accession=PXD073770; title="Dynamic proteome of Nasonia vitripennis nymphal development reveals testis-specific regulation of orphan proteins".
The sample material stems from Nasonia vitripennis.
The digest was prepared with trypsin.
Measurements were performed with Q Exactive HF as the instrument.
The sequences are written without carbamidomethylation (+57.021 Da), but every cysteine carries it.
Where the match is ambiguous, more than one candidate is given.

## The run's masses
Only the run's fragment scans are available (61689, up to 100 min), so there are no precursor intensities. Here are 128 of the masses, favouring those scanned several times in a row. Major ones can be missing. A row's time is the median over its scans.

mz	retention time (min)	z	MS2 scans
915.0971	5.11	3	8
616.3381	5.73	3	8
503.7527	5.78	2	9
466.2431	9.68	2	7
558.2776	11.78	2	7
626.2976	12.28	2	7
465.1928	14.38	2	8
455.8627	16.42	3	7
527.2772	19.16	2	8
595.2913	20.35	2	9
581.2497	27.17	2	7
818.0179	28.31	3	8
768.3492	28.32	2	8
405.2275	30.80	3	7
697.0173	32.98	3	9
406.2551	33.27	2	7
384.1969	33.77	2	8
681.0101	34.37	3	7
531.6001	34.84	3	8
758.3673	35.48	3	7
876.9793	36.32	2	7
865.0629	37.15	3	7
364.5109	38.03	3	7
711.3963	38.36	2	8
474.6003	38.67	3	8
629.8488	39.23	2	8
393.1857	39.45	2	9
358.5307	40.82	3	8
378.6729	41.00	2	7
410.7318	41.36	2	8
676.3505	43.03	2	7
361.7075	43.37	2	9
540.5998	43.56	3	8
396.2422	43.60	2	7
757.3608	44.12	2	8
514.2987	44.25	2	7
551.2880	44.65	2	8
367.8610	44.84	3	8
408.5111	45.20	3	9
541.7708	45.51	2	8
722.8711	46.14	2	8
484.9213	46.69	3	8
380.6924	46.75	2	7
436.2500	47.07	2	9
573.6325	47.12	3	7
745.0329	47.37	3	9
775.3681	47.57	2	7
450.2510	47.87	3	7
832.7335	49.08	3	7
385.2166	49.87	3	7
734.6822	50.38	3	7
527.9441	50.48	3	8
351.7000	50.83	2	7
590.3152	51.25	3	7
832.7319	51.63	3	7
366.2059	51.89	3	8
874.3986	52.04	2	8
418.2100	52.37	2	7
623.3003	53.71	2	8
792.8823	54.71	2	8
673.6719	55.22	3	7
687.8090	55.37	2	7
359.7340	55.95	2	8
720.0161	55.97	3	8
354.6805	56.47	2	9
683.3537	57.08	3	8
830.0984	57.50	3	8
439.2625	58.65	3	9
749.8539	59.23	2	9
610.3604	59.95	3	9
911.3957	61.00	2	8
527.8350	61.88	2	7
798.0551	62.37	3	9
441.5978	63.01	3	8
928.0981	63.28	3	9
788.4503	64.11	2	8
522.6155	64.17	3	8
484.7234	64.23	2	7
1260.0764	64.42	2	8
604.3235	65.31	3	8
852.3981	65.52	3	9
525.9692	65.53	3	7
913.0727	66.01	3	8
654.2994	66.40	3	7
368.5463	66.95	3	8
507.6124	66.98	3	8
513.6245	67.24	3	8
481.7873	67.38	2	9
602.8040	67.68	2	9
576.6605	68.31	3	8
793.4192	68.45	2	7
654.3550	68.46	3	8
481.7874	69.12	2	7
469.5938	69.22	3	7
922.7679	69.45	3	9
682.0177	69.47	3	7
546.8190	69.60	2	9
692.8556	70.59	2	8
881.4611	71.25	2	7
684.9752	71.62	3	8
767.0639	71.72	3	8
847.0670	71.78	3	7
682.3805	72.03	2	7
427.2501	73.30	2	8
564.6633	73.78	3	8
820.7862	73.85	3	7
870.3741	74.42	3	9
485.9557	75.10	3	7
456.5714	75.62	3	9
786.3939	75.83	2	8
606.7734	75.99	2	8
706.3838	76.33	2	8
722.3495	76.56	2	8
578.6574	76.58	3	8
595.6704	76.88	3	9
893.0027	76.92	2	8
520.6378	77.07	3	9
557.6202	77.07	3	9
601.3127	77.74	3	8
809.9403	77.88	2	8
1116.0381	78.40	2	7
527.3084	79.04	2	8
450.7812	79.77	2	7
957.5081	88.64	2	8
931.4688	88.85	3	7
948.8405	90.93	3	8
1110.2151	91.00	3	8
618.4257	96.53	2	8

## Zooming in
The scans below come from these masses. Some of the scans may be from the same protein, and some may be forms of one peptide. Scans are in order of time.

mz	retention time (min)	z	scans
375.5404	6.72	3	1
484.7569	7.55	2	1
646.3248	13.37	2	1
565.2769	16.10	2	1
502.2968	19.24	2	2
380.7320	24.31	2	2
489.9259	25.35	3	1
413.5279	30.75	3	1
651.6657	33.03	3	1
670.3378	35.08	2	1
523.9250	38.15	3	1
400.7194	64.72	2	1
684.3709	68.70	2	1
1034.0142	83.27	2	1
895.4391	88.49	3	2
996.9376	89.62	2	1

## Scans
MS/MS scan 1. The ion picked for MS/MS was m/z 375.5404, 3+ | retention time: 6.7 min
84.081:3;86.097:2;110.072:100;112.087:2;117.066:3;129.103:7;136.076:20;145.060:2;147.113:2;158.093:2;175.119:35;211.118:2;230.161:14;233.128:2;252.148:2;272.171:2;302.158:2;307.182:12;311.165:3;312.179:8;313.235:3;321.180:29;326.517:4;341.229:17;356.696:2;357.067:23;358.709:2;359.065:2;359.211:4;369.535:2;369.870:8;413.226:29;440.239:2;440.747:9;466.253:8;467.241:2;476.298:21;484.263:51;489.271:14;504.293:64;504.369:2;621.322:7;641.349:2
Ions assigned:
- 175.119: y1+ +R
- 312.179: y2+ +H
- 413.226: y3+ +T
- 484.263: y4+ +A
- 621.322: y5+ +H
- 311.165: y5++
- 341.229: b3+ +RAI
- 504.293: b4+ +Y
- 641.349: b5+ +H
- 321.180: b5++
- 356.696: b6++ +A
- 158.093: y1-NH3+
- 466.253: y4-H2O+
- 467.241: y4-NH3+
- 302.158: y5-H2O++
- 211.118: b2-NH3+
- 313.235: a3+
- 476.298: a4+
- 369.535: prec-H2O+++
- 369.870: prec-NH3+++
- 86.097: immonium L/I
- 110.072: immonium H
- 112.087: immonium R-NH3
- 136.076: immonium Y
Suggested sequence: RAIYHATHR
Confidence in the match: confident
From: proteasome endopeptidase complex (A0A7M7T7S8)

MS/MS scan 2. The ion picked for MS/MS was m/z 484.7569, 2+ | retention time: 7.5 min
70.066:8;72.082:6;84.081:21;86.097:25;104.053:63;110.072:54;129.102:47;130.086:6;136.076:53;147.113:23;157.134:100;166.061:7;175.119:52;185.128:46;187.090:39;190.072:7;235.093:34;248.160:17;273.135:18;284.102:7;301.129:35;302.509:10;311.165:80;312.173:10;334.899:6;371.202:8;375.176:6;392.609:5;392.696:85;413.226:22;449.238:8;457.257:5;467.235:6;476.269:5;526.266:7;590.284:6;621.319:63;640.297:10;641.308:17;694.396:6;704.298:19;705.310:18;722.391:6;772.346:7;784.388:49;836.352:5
Compared with scan 1, the neutral mass is about 156.10 Da lighter. Recurring here: that scan's y1+, y2+, y3+, y5+ and y5++. Moved by the same mass: that scan's b3+ to 185.128 (b2+ here).
Ions assigned:
- 175.119: y1+ +R
- 312.173: y2+ +H
- 413.226: y3+ +T
- 621.319: y5+ +HA
- 311.165: y5++
- 784.388: y6+ +Y
- 392.696: y6++
- 449.238: y7++ +I
- 185.128: b2+ +AI
- 467.235: b4-H2O+
- 157.134: a2+
- 273.135: internal YH-CO
- 301.129: internal YH
- 86.097: immonium L/I
- 110.072: immonium H
- 136.076: immonium Y
Suggested sequence: AIYHATHR
Confidence in the match: confident
From: proteasome endopeptidase complex (A0A7M7T7S8)

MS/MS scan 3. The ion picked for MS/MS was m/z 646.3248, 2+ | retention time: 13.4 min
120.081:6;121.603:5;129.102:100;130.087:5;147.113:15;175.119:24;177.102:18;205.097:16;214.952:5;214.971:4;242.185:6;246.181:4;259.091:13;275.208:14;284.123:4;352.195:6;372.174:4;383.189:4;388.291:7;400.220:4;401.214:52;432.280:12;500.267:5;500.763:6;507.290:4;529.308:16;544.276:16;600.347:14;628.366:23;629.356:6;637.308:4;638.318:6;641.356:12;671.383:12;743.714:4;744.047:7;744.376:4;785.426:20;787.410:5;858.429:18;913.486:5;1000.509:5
Ions assigned:
- 175.119: y1+ +R
- 401.214: y3+ +PE
- 529.308: y4+ +K
- 600.347: y5+ +A
- 671.383: y6+ +A
- 785.426: y7+ +N
- 913.486: y8+ +Q
- 1000.509: y9+ +S
- 500.763: y9++
- 544.276: y10++ +S
- 205.097: b2+ +GF
- 177.102: a2+
- 120.081: immonium F
Suggested sequence: GFSSQNAAKPER
Confidence in the match: confident
From: Uncharacterized protein (A0A7M6UW15)

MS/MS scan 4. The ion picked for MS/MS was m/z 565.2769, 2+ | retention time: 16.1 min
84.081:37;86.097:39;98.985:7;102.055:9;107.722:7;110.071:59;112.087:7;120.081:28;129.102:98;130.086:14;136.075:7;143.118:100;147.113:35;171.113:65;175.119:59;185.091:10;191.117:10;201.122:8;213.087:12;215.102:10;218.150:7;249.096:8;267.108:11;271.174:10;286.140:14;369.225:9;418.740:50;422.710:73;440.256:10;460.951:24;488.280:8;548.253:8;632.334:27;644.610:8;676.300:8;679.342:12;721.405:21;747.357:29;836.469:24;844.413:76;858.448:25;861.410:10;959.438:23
Ions assigned:
- 147.113: y1+ +K
- 218.150: y2+ +A
- 488.280: y5+ +GNV
- 632.334: y7+ +GS
- 747.357: y8+ +D
- 844.413: y9+ +P
- 422.710: y9++
- 959.438: y10+ +D
- 171.113: b2+ +AV
- 286.140: b3+ +D
- 129.102: y1-H2O+
- 130.086: y1-NH3+
- 201.122: y2-NH3+
- 143.118: a2+
- 185.091: internal DP-CO
- 213.087: internal DP
- 215.102: internal VD
- 84.081: immonium K-NH3
Suggested sequence: AVDPDGSGNVAK
Confidence in the match: confident
From: Virilizer N-terminal domain-containing protein (A0A7M7LS22)

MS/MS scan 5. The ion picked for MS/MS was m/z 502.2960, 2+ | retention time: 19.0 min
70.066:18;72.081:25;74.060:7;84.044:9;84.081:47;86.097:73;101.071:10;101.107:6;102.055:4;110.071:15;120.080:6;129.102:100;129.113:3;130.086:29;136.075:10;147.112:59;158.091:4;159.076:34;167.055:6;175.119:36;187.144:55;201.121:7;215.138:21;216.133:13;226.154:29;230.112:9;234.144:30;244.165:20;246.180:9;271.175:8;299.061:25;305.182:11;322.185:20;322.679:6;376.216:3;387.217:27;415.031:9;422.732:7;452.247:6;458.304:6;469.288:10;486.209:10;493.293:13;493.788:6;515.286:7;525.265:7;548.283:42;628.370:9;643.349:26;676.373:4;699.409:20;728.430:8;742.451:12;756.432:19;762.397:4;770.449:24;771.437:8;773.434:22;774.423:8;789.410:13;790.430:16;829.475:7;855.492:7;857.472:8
Ions assigned:
- 147.112: y1+ +K
- 234.144: y2+ +S
- 305.182: y3+ +A
- 376.216: y4+ +A
- 628.370: b6+
- 699.409: b7+ +A
- 770.449: b8+ +A
- 857.472: b9+ +S
- 129.102: y1-H2O+
- 130.086: y1-NH3+
- 216.133: y2-H2O+
- 742.451: y8-H2O+
- 493.293: prec-H2O++
- 493.788: prec-NH3++
- 230.112: internal AAS
- 84.081: immonium K-NH3
- 86.097: immonium L/I
- 101.107: immonium K
- 129.113: immonium R
Suggested sequence: SRISIAAASK
Confidence in the match: fairly confident
From: proteasome endopeptidase complex (A0A7M7T7S8)

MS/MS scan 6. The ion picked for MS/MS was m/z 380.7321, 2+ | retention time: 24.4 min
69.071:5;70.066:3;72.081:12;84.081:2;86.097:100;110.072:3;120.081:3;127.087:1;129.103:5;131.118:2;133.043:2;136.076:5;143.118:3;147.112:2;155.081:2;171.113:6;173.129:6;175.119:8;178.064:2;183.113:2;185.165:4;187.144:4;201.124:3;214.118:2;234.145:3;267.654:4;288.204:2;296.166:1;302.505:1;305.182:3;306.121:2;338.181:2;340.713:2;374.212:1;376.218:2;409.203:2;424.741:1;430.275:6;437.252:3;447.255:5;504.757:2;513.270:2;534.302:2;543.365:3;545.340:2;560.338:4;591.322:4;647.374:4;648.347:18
Compared with scan 5, the neutral mass is about 243.13 Da lighter. The peaks in common include scan 5's y1+, y2+, y3+ and y4+.
Ions assigned:
- 147.112: y1+ +K
- 234.145: y2+ +S
- 305.182: y3+ +A
- 376.218: y4+ +A
- 447.255: y5+ +A
- 560.338: y6+ +I
- 647.374: y7+ +S
- 201.124: b2+ +IS
- 129.103: y1-H2O+
- 183.113: b2-H2O+
- 173.129: a2+
- 214.118: internal AAA
- 84.081: immonium K-NH3
- 86.097: immonium L/I
Suggested sequence: ISIAAASK
Confidence in the match: confident
From: proteasome endopeptidase complex (A0A7M7T7S8)
Probable second peptide in the scan: IGGPVYR (2+), giving b2+ 171.113, y1+ 175.119, y2+ 338.181, y3+ 437.252, y4+ 534.302, y5+ 591.322, y6+ 648.347

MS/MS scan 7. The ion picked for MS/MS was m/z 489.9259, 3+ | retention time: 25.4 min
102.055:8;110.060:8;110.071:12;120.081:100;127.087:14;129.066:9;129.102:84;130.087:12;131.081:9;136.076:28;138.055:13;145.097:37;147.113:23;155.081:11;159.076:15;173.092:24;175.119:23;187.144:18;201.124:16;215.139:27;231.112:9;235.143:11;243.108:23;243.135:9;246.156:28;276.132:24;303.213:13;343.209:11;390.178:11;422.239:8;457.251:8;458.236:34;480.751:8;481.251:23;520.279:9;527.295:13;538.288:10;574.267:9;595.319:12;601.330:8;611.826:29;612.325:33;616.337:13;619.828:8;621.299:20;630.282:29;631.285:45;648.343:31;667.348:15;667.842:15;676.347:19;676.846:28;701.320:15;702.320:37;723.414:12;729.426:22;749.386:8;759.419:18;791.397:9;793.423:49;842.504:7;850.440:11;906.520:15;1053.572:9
Ions assigned:
- 147.113: y1+ +K
- 422.239: y3+ +M(ox)K
- 793.423: y7+
- 906.520: y8+ +I
- 1053.572: y9+ +F
- 527.295: y9++
- 619.828: y11++ +GQ
- 648.343: y12++ +G
- 173.092: b2+ +AT
- 129.102: y1-H2O+
- 130.087: y1-NH3+
- 729.426: y7-CH4SO+
- 842.504: y8-CH4SO+
- 155.081: b2-H2O+
- 145.097: a2+
- 243.108: internal GGQ
- 390.178: internal GGQF
- 120.081: immonium F
Suggested sequence: ATGGQFIGSQVM(ox)KK
Confidence in the match: confident
From: proteasome endopeptidase complex (A0A7M7T7S8)

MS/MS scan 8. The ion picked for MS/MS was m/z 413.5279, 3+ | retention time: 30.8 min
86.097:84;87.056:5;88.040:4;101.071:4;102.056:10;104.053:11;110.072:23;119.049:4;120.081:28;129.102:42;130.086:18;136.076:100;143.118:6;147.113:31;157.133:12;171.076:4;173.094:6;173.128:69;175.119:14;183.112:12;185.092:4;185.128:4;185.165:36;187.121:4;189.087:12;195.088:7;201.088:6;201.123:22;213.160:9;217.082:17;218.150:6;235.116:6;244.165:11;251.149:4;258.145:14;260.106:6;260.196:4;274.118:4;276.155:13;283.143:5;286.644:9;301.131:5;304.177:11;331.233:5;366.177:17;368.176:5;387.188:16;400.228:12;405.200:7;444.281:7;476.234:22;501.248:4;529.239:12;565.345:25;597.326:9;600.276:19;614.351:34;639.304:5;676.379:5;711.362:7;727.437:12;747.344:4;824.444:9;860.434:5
Ions assigned:
- 147.113: y1+ +K
- 276.155: y2+ +E
- 405.200: y3+ +E
- 476.234: y4+ +A
- 639.304: y5+ +Y
- 366.177: b3+ +DLH
- 529.239: b4+ +Y
- 600.276: b5+ +A
- 129.102: y1-H2O+
- 130.086: y1-NH3+
- 258.145: y2-H2O+
- 387.188: y3-H2O+
- 88.040: a1+
- 201.123: a2+
- 501.248: a4+
- 173.094: internal AE-CO
- 201.088: internal AE
- 251.149: internal LH
- 301.131: internal HY
- 86.097: immonium L/I
- 102.056: immonium E
- 110.072: immonium H
- 136.076: immonium Y
Suggested sequence: DLHYAYAEEK
Confidence in the match: confident
From: proteasome endopeptidase complex (A0A7M7T7S8)

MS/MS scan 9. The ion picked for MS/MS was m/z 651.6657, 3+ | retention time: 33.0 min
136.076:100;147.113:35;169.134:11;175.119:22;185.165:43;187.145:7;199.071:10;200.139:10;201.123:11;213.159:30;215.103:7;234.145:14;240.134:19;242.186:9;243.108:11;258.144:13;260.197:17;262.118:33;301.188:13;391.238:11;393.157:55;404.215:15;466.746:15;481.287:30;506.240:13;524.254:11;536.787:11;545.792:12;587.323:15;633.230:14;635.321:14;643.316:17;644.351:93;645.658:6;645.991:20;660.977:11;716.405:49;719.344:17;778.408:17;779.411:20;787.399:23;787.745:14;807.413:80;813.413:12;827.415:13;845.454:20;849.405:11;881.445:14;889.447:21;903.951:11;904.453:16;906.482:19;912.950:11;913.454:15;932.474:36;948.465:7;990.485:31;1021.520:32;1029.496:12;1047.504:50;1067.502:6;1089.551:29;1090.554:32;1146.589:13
Ions assigned:
- 147.113: y1+ +K
- 301.188: y3+ +PG
- 716.405: y7+
- 845.454: y8+ +E
- 932.474: y9+ +S
- 466.746: y9++
- 1047.504: y10+ +D
- 524.254: y10++
- 1146.589: y11+ +V
- 481.287: b5+
- 644.351: b6+ +Y
- 807.413: b7+ +Y
- 404.215: b7++
- 906.482: b8+ +V
- 1021.520: b9+ +D
- 903.951: b17++
- 1029.496: y10-H2O+
- 889.447: b8-NH3+
- 645.658: prec-H2O+++
- 645.991: prec-NH3+++
- 215.103: internal VD
- 136.076: immonium Y
- 904.453: b17++ iso1
Suggested sequence: RGPGLYYVDSEGTRTPGK
Confidence in the match: confident
From: proteasome endopeptidase complex (A0A7M7T7S8)

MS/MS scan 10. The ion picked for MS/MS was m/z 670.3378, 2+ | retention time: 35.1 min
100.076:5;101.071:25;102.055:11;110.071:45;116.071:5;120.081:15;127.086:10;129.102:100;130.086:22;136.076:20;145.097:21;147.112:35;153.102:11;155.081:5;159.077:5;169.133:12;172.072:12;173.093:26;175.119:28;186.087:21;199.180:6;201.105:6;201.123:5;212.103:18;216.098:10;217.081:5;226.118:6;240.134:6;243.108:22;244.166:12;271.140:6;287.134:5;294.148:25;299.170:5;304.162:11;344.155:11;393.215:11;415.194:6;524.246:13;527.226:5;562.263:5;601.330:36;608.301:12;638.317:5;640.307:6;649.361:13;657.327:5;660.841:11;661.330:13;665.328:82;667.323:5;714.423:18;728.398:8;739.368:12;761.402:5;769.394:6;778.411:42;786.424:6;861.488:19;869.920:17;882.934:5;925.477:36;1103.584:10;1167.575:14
Compared with scan 7, this peptide measures about 128.09 Da lighter. Recurring here: that scan's b2+ and y1+. Moved by the same mass: that scan's y3+ to 294.148 (y2+ here), y7+ to 665.328 (y6+ here), y8+ to 778.411 (y7+ here), y9+ to 925.477 (y8+ here).
Ions assigned:
- 147.112: y1+ +K
- 294.148: y2+ +M(ox)
- 393.215: y3+ +V
- 608.301: y5+ +SQ
- 665.328: y6+ +G
- 778.411: y7+ +I
- 925.477: y8+ +F
- 1167.575: y11+ +GGQ
- 173.093: b2+ +AT
- 287.134: b4+ +GG
- 415.194: b5+ +Q
- 562.263: b6+ +F
- 129.102: y1-H2O+
- 130.086: y1-NH3+
- 601.330: y6-CH4SO+
- 1103.584: y11-CH4SO+
- 155.081: b2-H2O+
- 212.103: b3-H2O+
- 657.327: b7-H2O+
- 145.097: a2+
- 661.330: prec-H2O++
- 216.098: internal TGG
- 243.108: internal GGQ
- 344.155: internal TGGQ
- 101.071: immonium Q
- 120.081: immonium F
Suggested sequence: ATGGQFIGSQVM(ox)K
Confidence in the match: confident
From: proteasome endopeptidase complex (A0A7M7T7S8)

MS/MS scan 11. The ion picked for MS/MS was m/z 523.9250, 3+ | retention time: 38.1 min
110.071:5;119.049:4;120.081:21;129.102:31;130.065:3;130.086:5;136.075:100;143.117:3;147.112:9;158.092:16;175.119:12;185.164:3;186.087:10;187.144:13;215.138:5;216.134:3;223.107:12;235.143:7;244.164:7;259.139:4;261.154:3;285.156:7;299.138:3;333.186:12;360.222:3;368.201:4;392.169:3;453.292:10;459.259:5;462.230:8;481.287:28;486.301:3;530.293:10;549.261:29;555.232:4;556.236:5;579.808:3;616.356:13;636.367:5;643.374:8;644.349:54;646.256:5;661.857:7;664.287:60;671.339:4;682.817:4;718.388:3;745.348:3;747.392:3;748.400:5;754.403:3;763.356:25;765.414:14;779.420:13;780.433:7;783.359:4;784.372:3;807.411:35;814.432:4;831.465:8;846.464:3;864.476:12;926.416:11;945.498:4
Relative to scan 9, this peptide measures about 383.22 Da lighter. Shared peaks include that scan's b5+, b6+ and b7+. Shifted by that mass: scan 9's y7+ to 333.186 (y3+ here), y8+ to 462.230 (y4+ here), y9+ to 549.261 (y5+ here), y10+ to 664.287 (y6+ here), y11+ to 763.356 (y7+ here).
Ions assigned:
- 175.119: y1+ +R
- 333.186: y3+ +GT
- 462.230: y4+ +E
- 549.261: y5+ +S
- 664.287: y6+ +D
- 763.356: y7+ +V
- 926.416: y8+ +Y
- 368.201: b4+
- 481.287: b5+ +L
- 644.349: b6+ +Y
- 807.411: b7+ +Y
- 158.092: y1-NH3+
- 259.139: y2-NH3+
- 223.107: y4-NH3++
- 745.348: y7-H2O+
- 453.292: a5+
- 616.356: a6+
- 779.420: a7+
- 136.075: immonium Y
Suggested sequence: RGPGLYYVDSEGTR
Confidence in the match: confident
From: proteasome endopeptidase complex (A0A7M7T7S8)

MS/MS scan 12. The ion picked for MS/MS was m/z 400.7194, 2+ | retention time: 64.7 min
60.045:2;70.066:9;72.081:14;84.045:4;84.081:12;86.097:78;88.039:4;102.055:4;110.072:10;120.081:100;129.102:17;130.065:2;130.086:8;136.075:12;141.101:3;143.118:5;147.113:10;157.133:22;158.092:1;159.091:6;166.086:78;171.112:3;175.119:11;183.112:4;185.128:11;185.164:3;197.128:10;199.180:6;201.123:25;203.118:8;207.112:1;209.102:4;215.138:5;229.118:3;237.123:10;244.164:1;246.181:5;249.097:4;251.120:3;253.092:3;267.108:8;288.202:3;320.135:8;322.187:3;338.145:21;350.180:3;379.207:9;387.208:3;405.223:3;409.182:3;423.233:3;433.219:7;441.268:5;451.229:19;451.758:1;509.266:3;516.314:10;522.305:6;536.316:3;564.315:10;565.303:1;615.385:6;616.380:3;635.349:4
Ions assigned: none made
Suggested sequence: unassigned

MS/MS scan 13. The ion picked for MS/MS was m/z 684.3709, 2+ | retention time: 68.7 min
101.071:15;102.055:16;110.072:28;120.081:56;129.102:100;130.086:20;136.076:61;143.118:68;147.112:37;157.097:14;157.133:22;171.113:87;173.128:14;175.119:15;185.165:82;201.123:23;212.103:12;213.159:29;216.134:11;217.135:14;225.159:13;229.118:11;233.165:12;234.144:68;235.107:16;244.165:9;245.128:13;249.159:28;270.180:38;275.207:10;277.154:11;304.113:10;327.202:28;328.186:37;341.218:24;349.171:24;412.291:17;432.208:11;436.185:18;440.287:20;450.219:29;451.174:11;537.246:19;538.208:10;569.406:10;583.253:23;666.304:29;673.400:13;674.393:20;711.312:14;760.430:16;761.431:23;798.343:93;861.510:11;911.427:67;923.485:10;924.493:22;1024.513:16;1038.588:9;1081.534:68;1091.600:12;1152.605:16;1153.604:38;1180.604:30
Ions assigned:
- 147.112: y1+ +K
- 569.406: y5+
- 861.510: y7+ +YE
- 1091.600: y9+ +TE
- 277.154: b2+ +LY
- 129.102: y1-H2O+
- 130.086: y1-NH3+
- 341.218: y6-NH3++
- 249.159: a2+
- 102.055: immonium E
- 136.076: immonium Y
Suggested sequence: LYTEYEPLVIK
Confidence in the match: doubtful
From: Uncharacterized protein (A0A7M7QUZ9), if the peptide is right

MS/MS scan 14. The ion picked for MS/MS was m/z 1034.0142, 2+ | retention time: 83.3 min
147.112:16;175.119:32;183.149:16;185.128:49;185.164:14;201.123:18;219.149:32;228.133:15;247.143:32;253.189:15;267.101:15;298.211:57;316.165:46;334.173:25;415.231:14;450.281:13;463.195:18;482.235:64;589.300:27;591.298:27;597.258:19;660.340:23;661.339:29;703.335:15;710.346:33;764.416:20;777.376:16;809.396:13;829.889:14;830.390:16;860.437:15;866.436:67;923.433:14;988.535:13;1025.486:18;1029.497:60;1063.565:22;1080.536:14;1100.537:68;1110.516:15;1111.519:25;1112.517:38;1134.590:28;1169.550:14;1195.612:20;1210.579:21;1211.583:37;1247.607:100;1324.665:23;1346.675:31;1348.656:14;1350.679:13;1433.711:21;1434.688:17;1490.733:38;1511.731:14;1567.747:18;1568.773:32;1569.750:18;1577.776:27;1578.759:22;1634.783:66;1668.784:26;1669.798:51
Ions assigned:
- 175.119: y1+ +R
- 482.235: y4+ +SGY
- 597.258: y5+ +D
- 710.346: y6+ +L
- 866.436: y8+ +GV
- 1029.497: y9+ +Y
- 1100.537: y10+ +A
- 1247.607: y11+ +F
- 1346.675: y12+ +V
- 1433.711: y13+ +S
- 1490.733: y14+ +G
- 1634.783: y16+ +GS
- 247.143: b2+ +VF
- 334.173: b3+ +S
- 316.165: b3-H2O+
- 415.231: b4-H2O+
- 703.335: b8-H2O+
- 219.149: a2+
Suggested sequence: VFSVGSGSVFAYGVLDSGYR
Confidence in the match: confident
From: proteasome endopeptidase complex (A0A7M7T7S8)

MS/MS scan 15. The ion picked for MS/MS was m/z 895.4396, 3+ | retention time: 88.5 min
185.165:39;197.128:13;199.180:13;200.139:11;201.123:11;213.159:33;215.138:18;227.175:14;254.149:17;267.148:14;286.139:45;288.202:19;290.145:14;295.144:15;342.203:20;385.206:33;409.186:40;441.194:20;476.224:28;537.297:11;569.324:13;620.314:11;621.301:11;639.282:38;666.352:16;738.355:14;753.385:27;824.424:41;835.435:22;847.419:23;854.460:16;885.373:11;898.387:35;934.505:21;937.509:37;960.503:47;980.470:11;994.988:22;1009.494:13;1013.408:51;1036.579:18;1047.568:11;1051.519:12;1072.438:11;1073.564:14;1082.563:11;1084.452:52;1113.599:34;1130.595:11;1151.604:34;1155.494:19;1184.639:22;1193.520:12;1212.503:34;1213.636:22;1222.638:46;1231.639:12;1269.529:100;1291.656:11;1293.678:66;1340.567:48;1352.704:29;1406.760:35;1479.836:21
Ions assigned:
- 290.145: y2+ +DR
- 476.224: y3+ +W
- 639.282: y4+ +Y
- 738.355: y5+ +V
- 898.387: y6+ +C
- 1013.408: y7+ +D
- 1084.452: y8+ +A
- 1155.494: y9+ +A
- 1212.503: y10+ +G
- 1269.529: y11+ +G
- 1340.567: y12+ +A
- 213.159: b2+ +IV
- 342.203: b3+ +E
- 569.324: b5+ +IN
- 847.419: b7+ +DY
- 960.503: b8+ +L
- 1130.595: b10+ +LG
- 1231.639: b11+ +T
- 666.352: b6-H2O+
- 1213.636: b11-H2O+
- 185.165: a2+
- 197.128: internal TL-H2O
- 199.180: internal LL-CO
- 215.138: internal TL
- 227.175: internal LL
Suggested sequence: IVEINDYLLGTLAGGAADCVYWDR
Confidence in the match: confident
From: proteasome endopeptidase complex (A0A7M7T7S8)
Probable second peptide in the scan: FFNIPFPLDDPVVAPLYTHVDIR (3+), giving y2+ 288.202, b2+ 295.144, b3+ 409.186, y9+ 1113.599, y10+ 1184.639, y13+ 1479.836

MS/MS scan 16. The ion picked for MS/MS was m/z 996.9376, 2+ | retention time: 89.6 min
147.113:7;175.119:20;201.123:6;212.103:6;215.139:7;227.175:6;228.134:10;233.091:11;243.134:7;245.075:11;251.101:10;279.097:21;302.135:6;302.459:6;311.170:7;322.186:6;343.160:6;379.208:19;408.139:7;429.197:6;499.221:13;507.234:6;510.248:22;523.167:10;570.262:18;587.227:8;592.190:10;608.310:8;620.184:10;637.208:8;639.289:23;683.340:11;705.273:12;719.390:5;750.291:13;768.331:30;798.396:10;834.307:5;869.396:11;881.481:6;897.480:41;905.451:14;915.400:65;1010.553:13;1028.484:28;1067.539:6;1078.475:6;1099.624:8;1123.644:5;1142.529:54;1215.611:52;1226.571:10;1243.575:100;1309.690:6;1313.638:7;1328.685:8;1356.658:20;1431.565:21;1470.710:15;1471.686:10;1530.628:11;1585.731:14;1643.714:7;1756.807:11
Ions assigned:
- 175.119: y1+ +R
- 322.186: y2+ +F
- 379.208: y3+ +G
- 510.248: y4+ +M
- 639.289: y5+ +E
- 768.331: y6+ +E
- 915.400: y7+ +F
- 1028.484: y8+ +L
- 1142.529: y9+ +N
- 1243.575: y10+ +T
- 1356.658: y11+ +L
- 1470.710: y12+ +N
- 1585.731: y13+ +D
- 279.097: b2+ +YD
- 408.139: b3+ +E
- 523.167: b4+ +D
- 637.208: b5+ +N
- 750.291: b6+ +L
- 1078.475: b9+ +TNL
- 620.184: b5-NH3+
- 834.307: b7-NH3+
- 251.101: a2+
- 215.139: internal LT
- 228.134: internal NL
- 245.075: internal DE
- 343.160: internal DNL
Suggested sequence: YDEDNLTNLFEEMGFR
Confidence in the match: confident
From: Uncharacterized protein (A0A7M7QUZ9)

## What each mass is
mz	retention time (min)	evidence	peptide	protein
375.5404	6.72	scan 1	RAIYHATHR	proteasome endopeptidase complex (A0A7M7T7S8)
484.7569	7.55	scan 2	AIYHATHR	proteasome endopeptidase complex (A0A7M7T7S8)
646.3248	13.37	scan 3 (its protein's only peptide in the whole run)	GFSSQNAAKPER	Uncharacterized protein (A0A7M6UW15) (rests on one peptide)
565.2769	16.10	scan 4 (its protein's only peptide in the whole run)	AVDPDGSGNVAK	Virilizer N-terminal domain-containing protein (A0A7M7LS22) (rests on one peptide)
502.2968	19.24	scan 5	SRISIAAASK	proteasome endopeptidase complex (A0A7M7T7S8)
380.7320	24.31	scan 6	ISIAAASK	proteasome endopeptidase complex (A0A7M7T7S8)
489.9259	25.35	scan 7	ATGGQFIGSQVM(ox)KK	proteasome endopeptidase complex (A0A7M7T7S8)
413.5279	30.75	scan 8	DLHYAYAEEK	proteasome endopeptidase complex (A0A7M7T7S8)
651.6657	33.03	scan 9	RGPGLYYVDSEGTRTPGK	proteasome endopeptidase complex (A0A7M7T7S8)
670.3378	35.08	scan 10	ATGGQFIGSQVM(ox)K	proteasome endopeptidase complex (A0A7M7T7S8)
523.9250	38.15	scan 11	RGPGLYYVDSEGTR	proteasome endopeptidase complex (A0A7M7T7S8)
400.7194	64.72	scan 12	unlabelled	-
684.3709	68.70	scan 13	LYTEYEPLVIK (only a guess)	Uncharacterized protein (A0A7M7QUZ9), if the peptide is right
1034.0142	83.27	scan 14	VFSVGSGSVFAYGVLDSGYR	proteasome endopeptidase complex (A0A7M7T7S8)
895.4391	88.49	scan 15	IVEINDYLLGTLAGGAADCVYWDR	proteasome endopeptidase complex (A0A7M7T7S8)
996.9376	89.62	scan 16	YDEDNLTNLFEEMGFR	Uncharacterized protein (A0A7M7QUZ9)

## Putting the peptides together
- Scans 1, 2, 5, 6, 7, 8, 9, 10, 11, 14 and 15: 11 peptides of proteasome endopeptidase complex (A0A7M7T7S8). These scans cover residues 92-129, 144-153, 179-216, 230-238 and 266-275 of its 280 residues.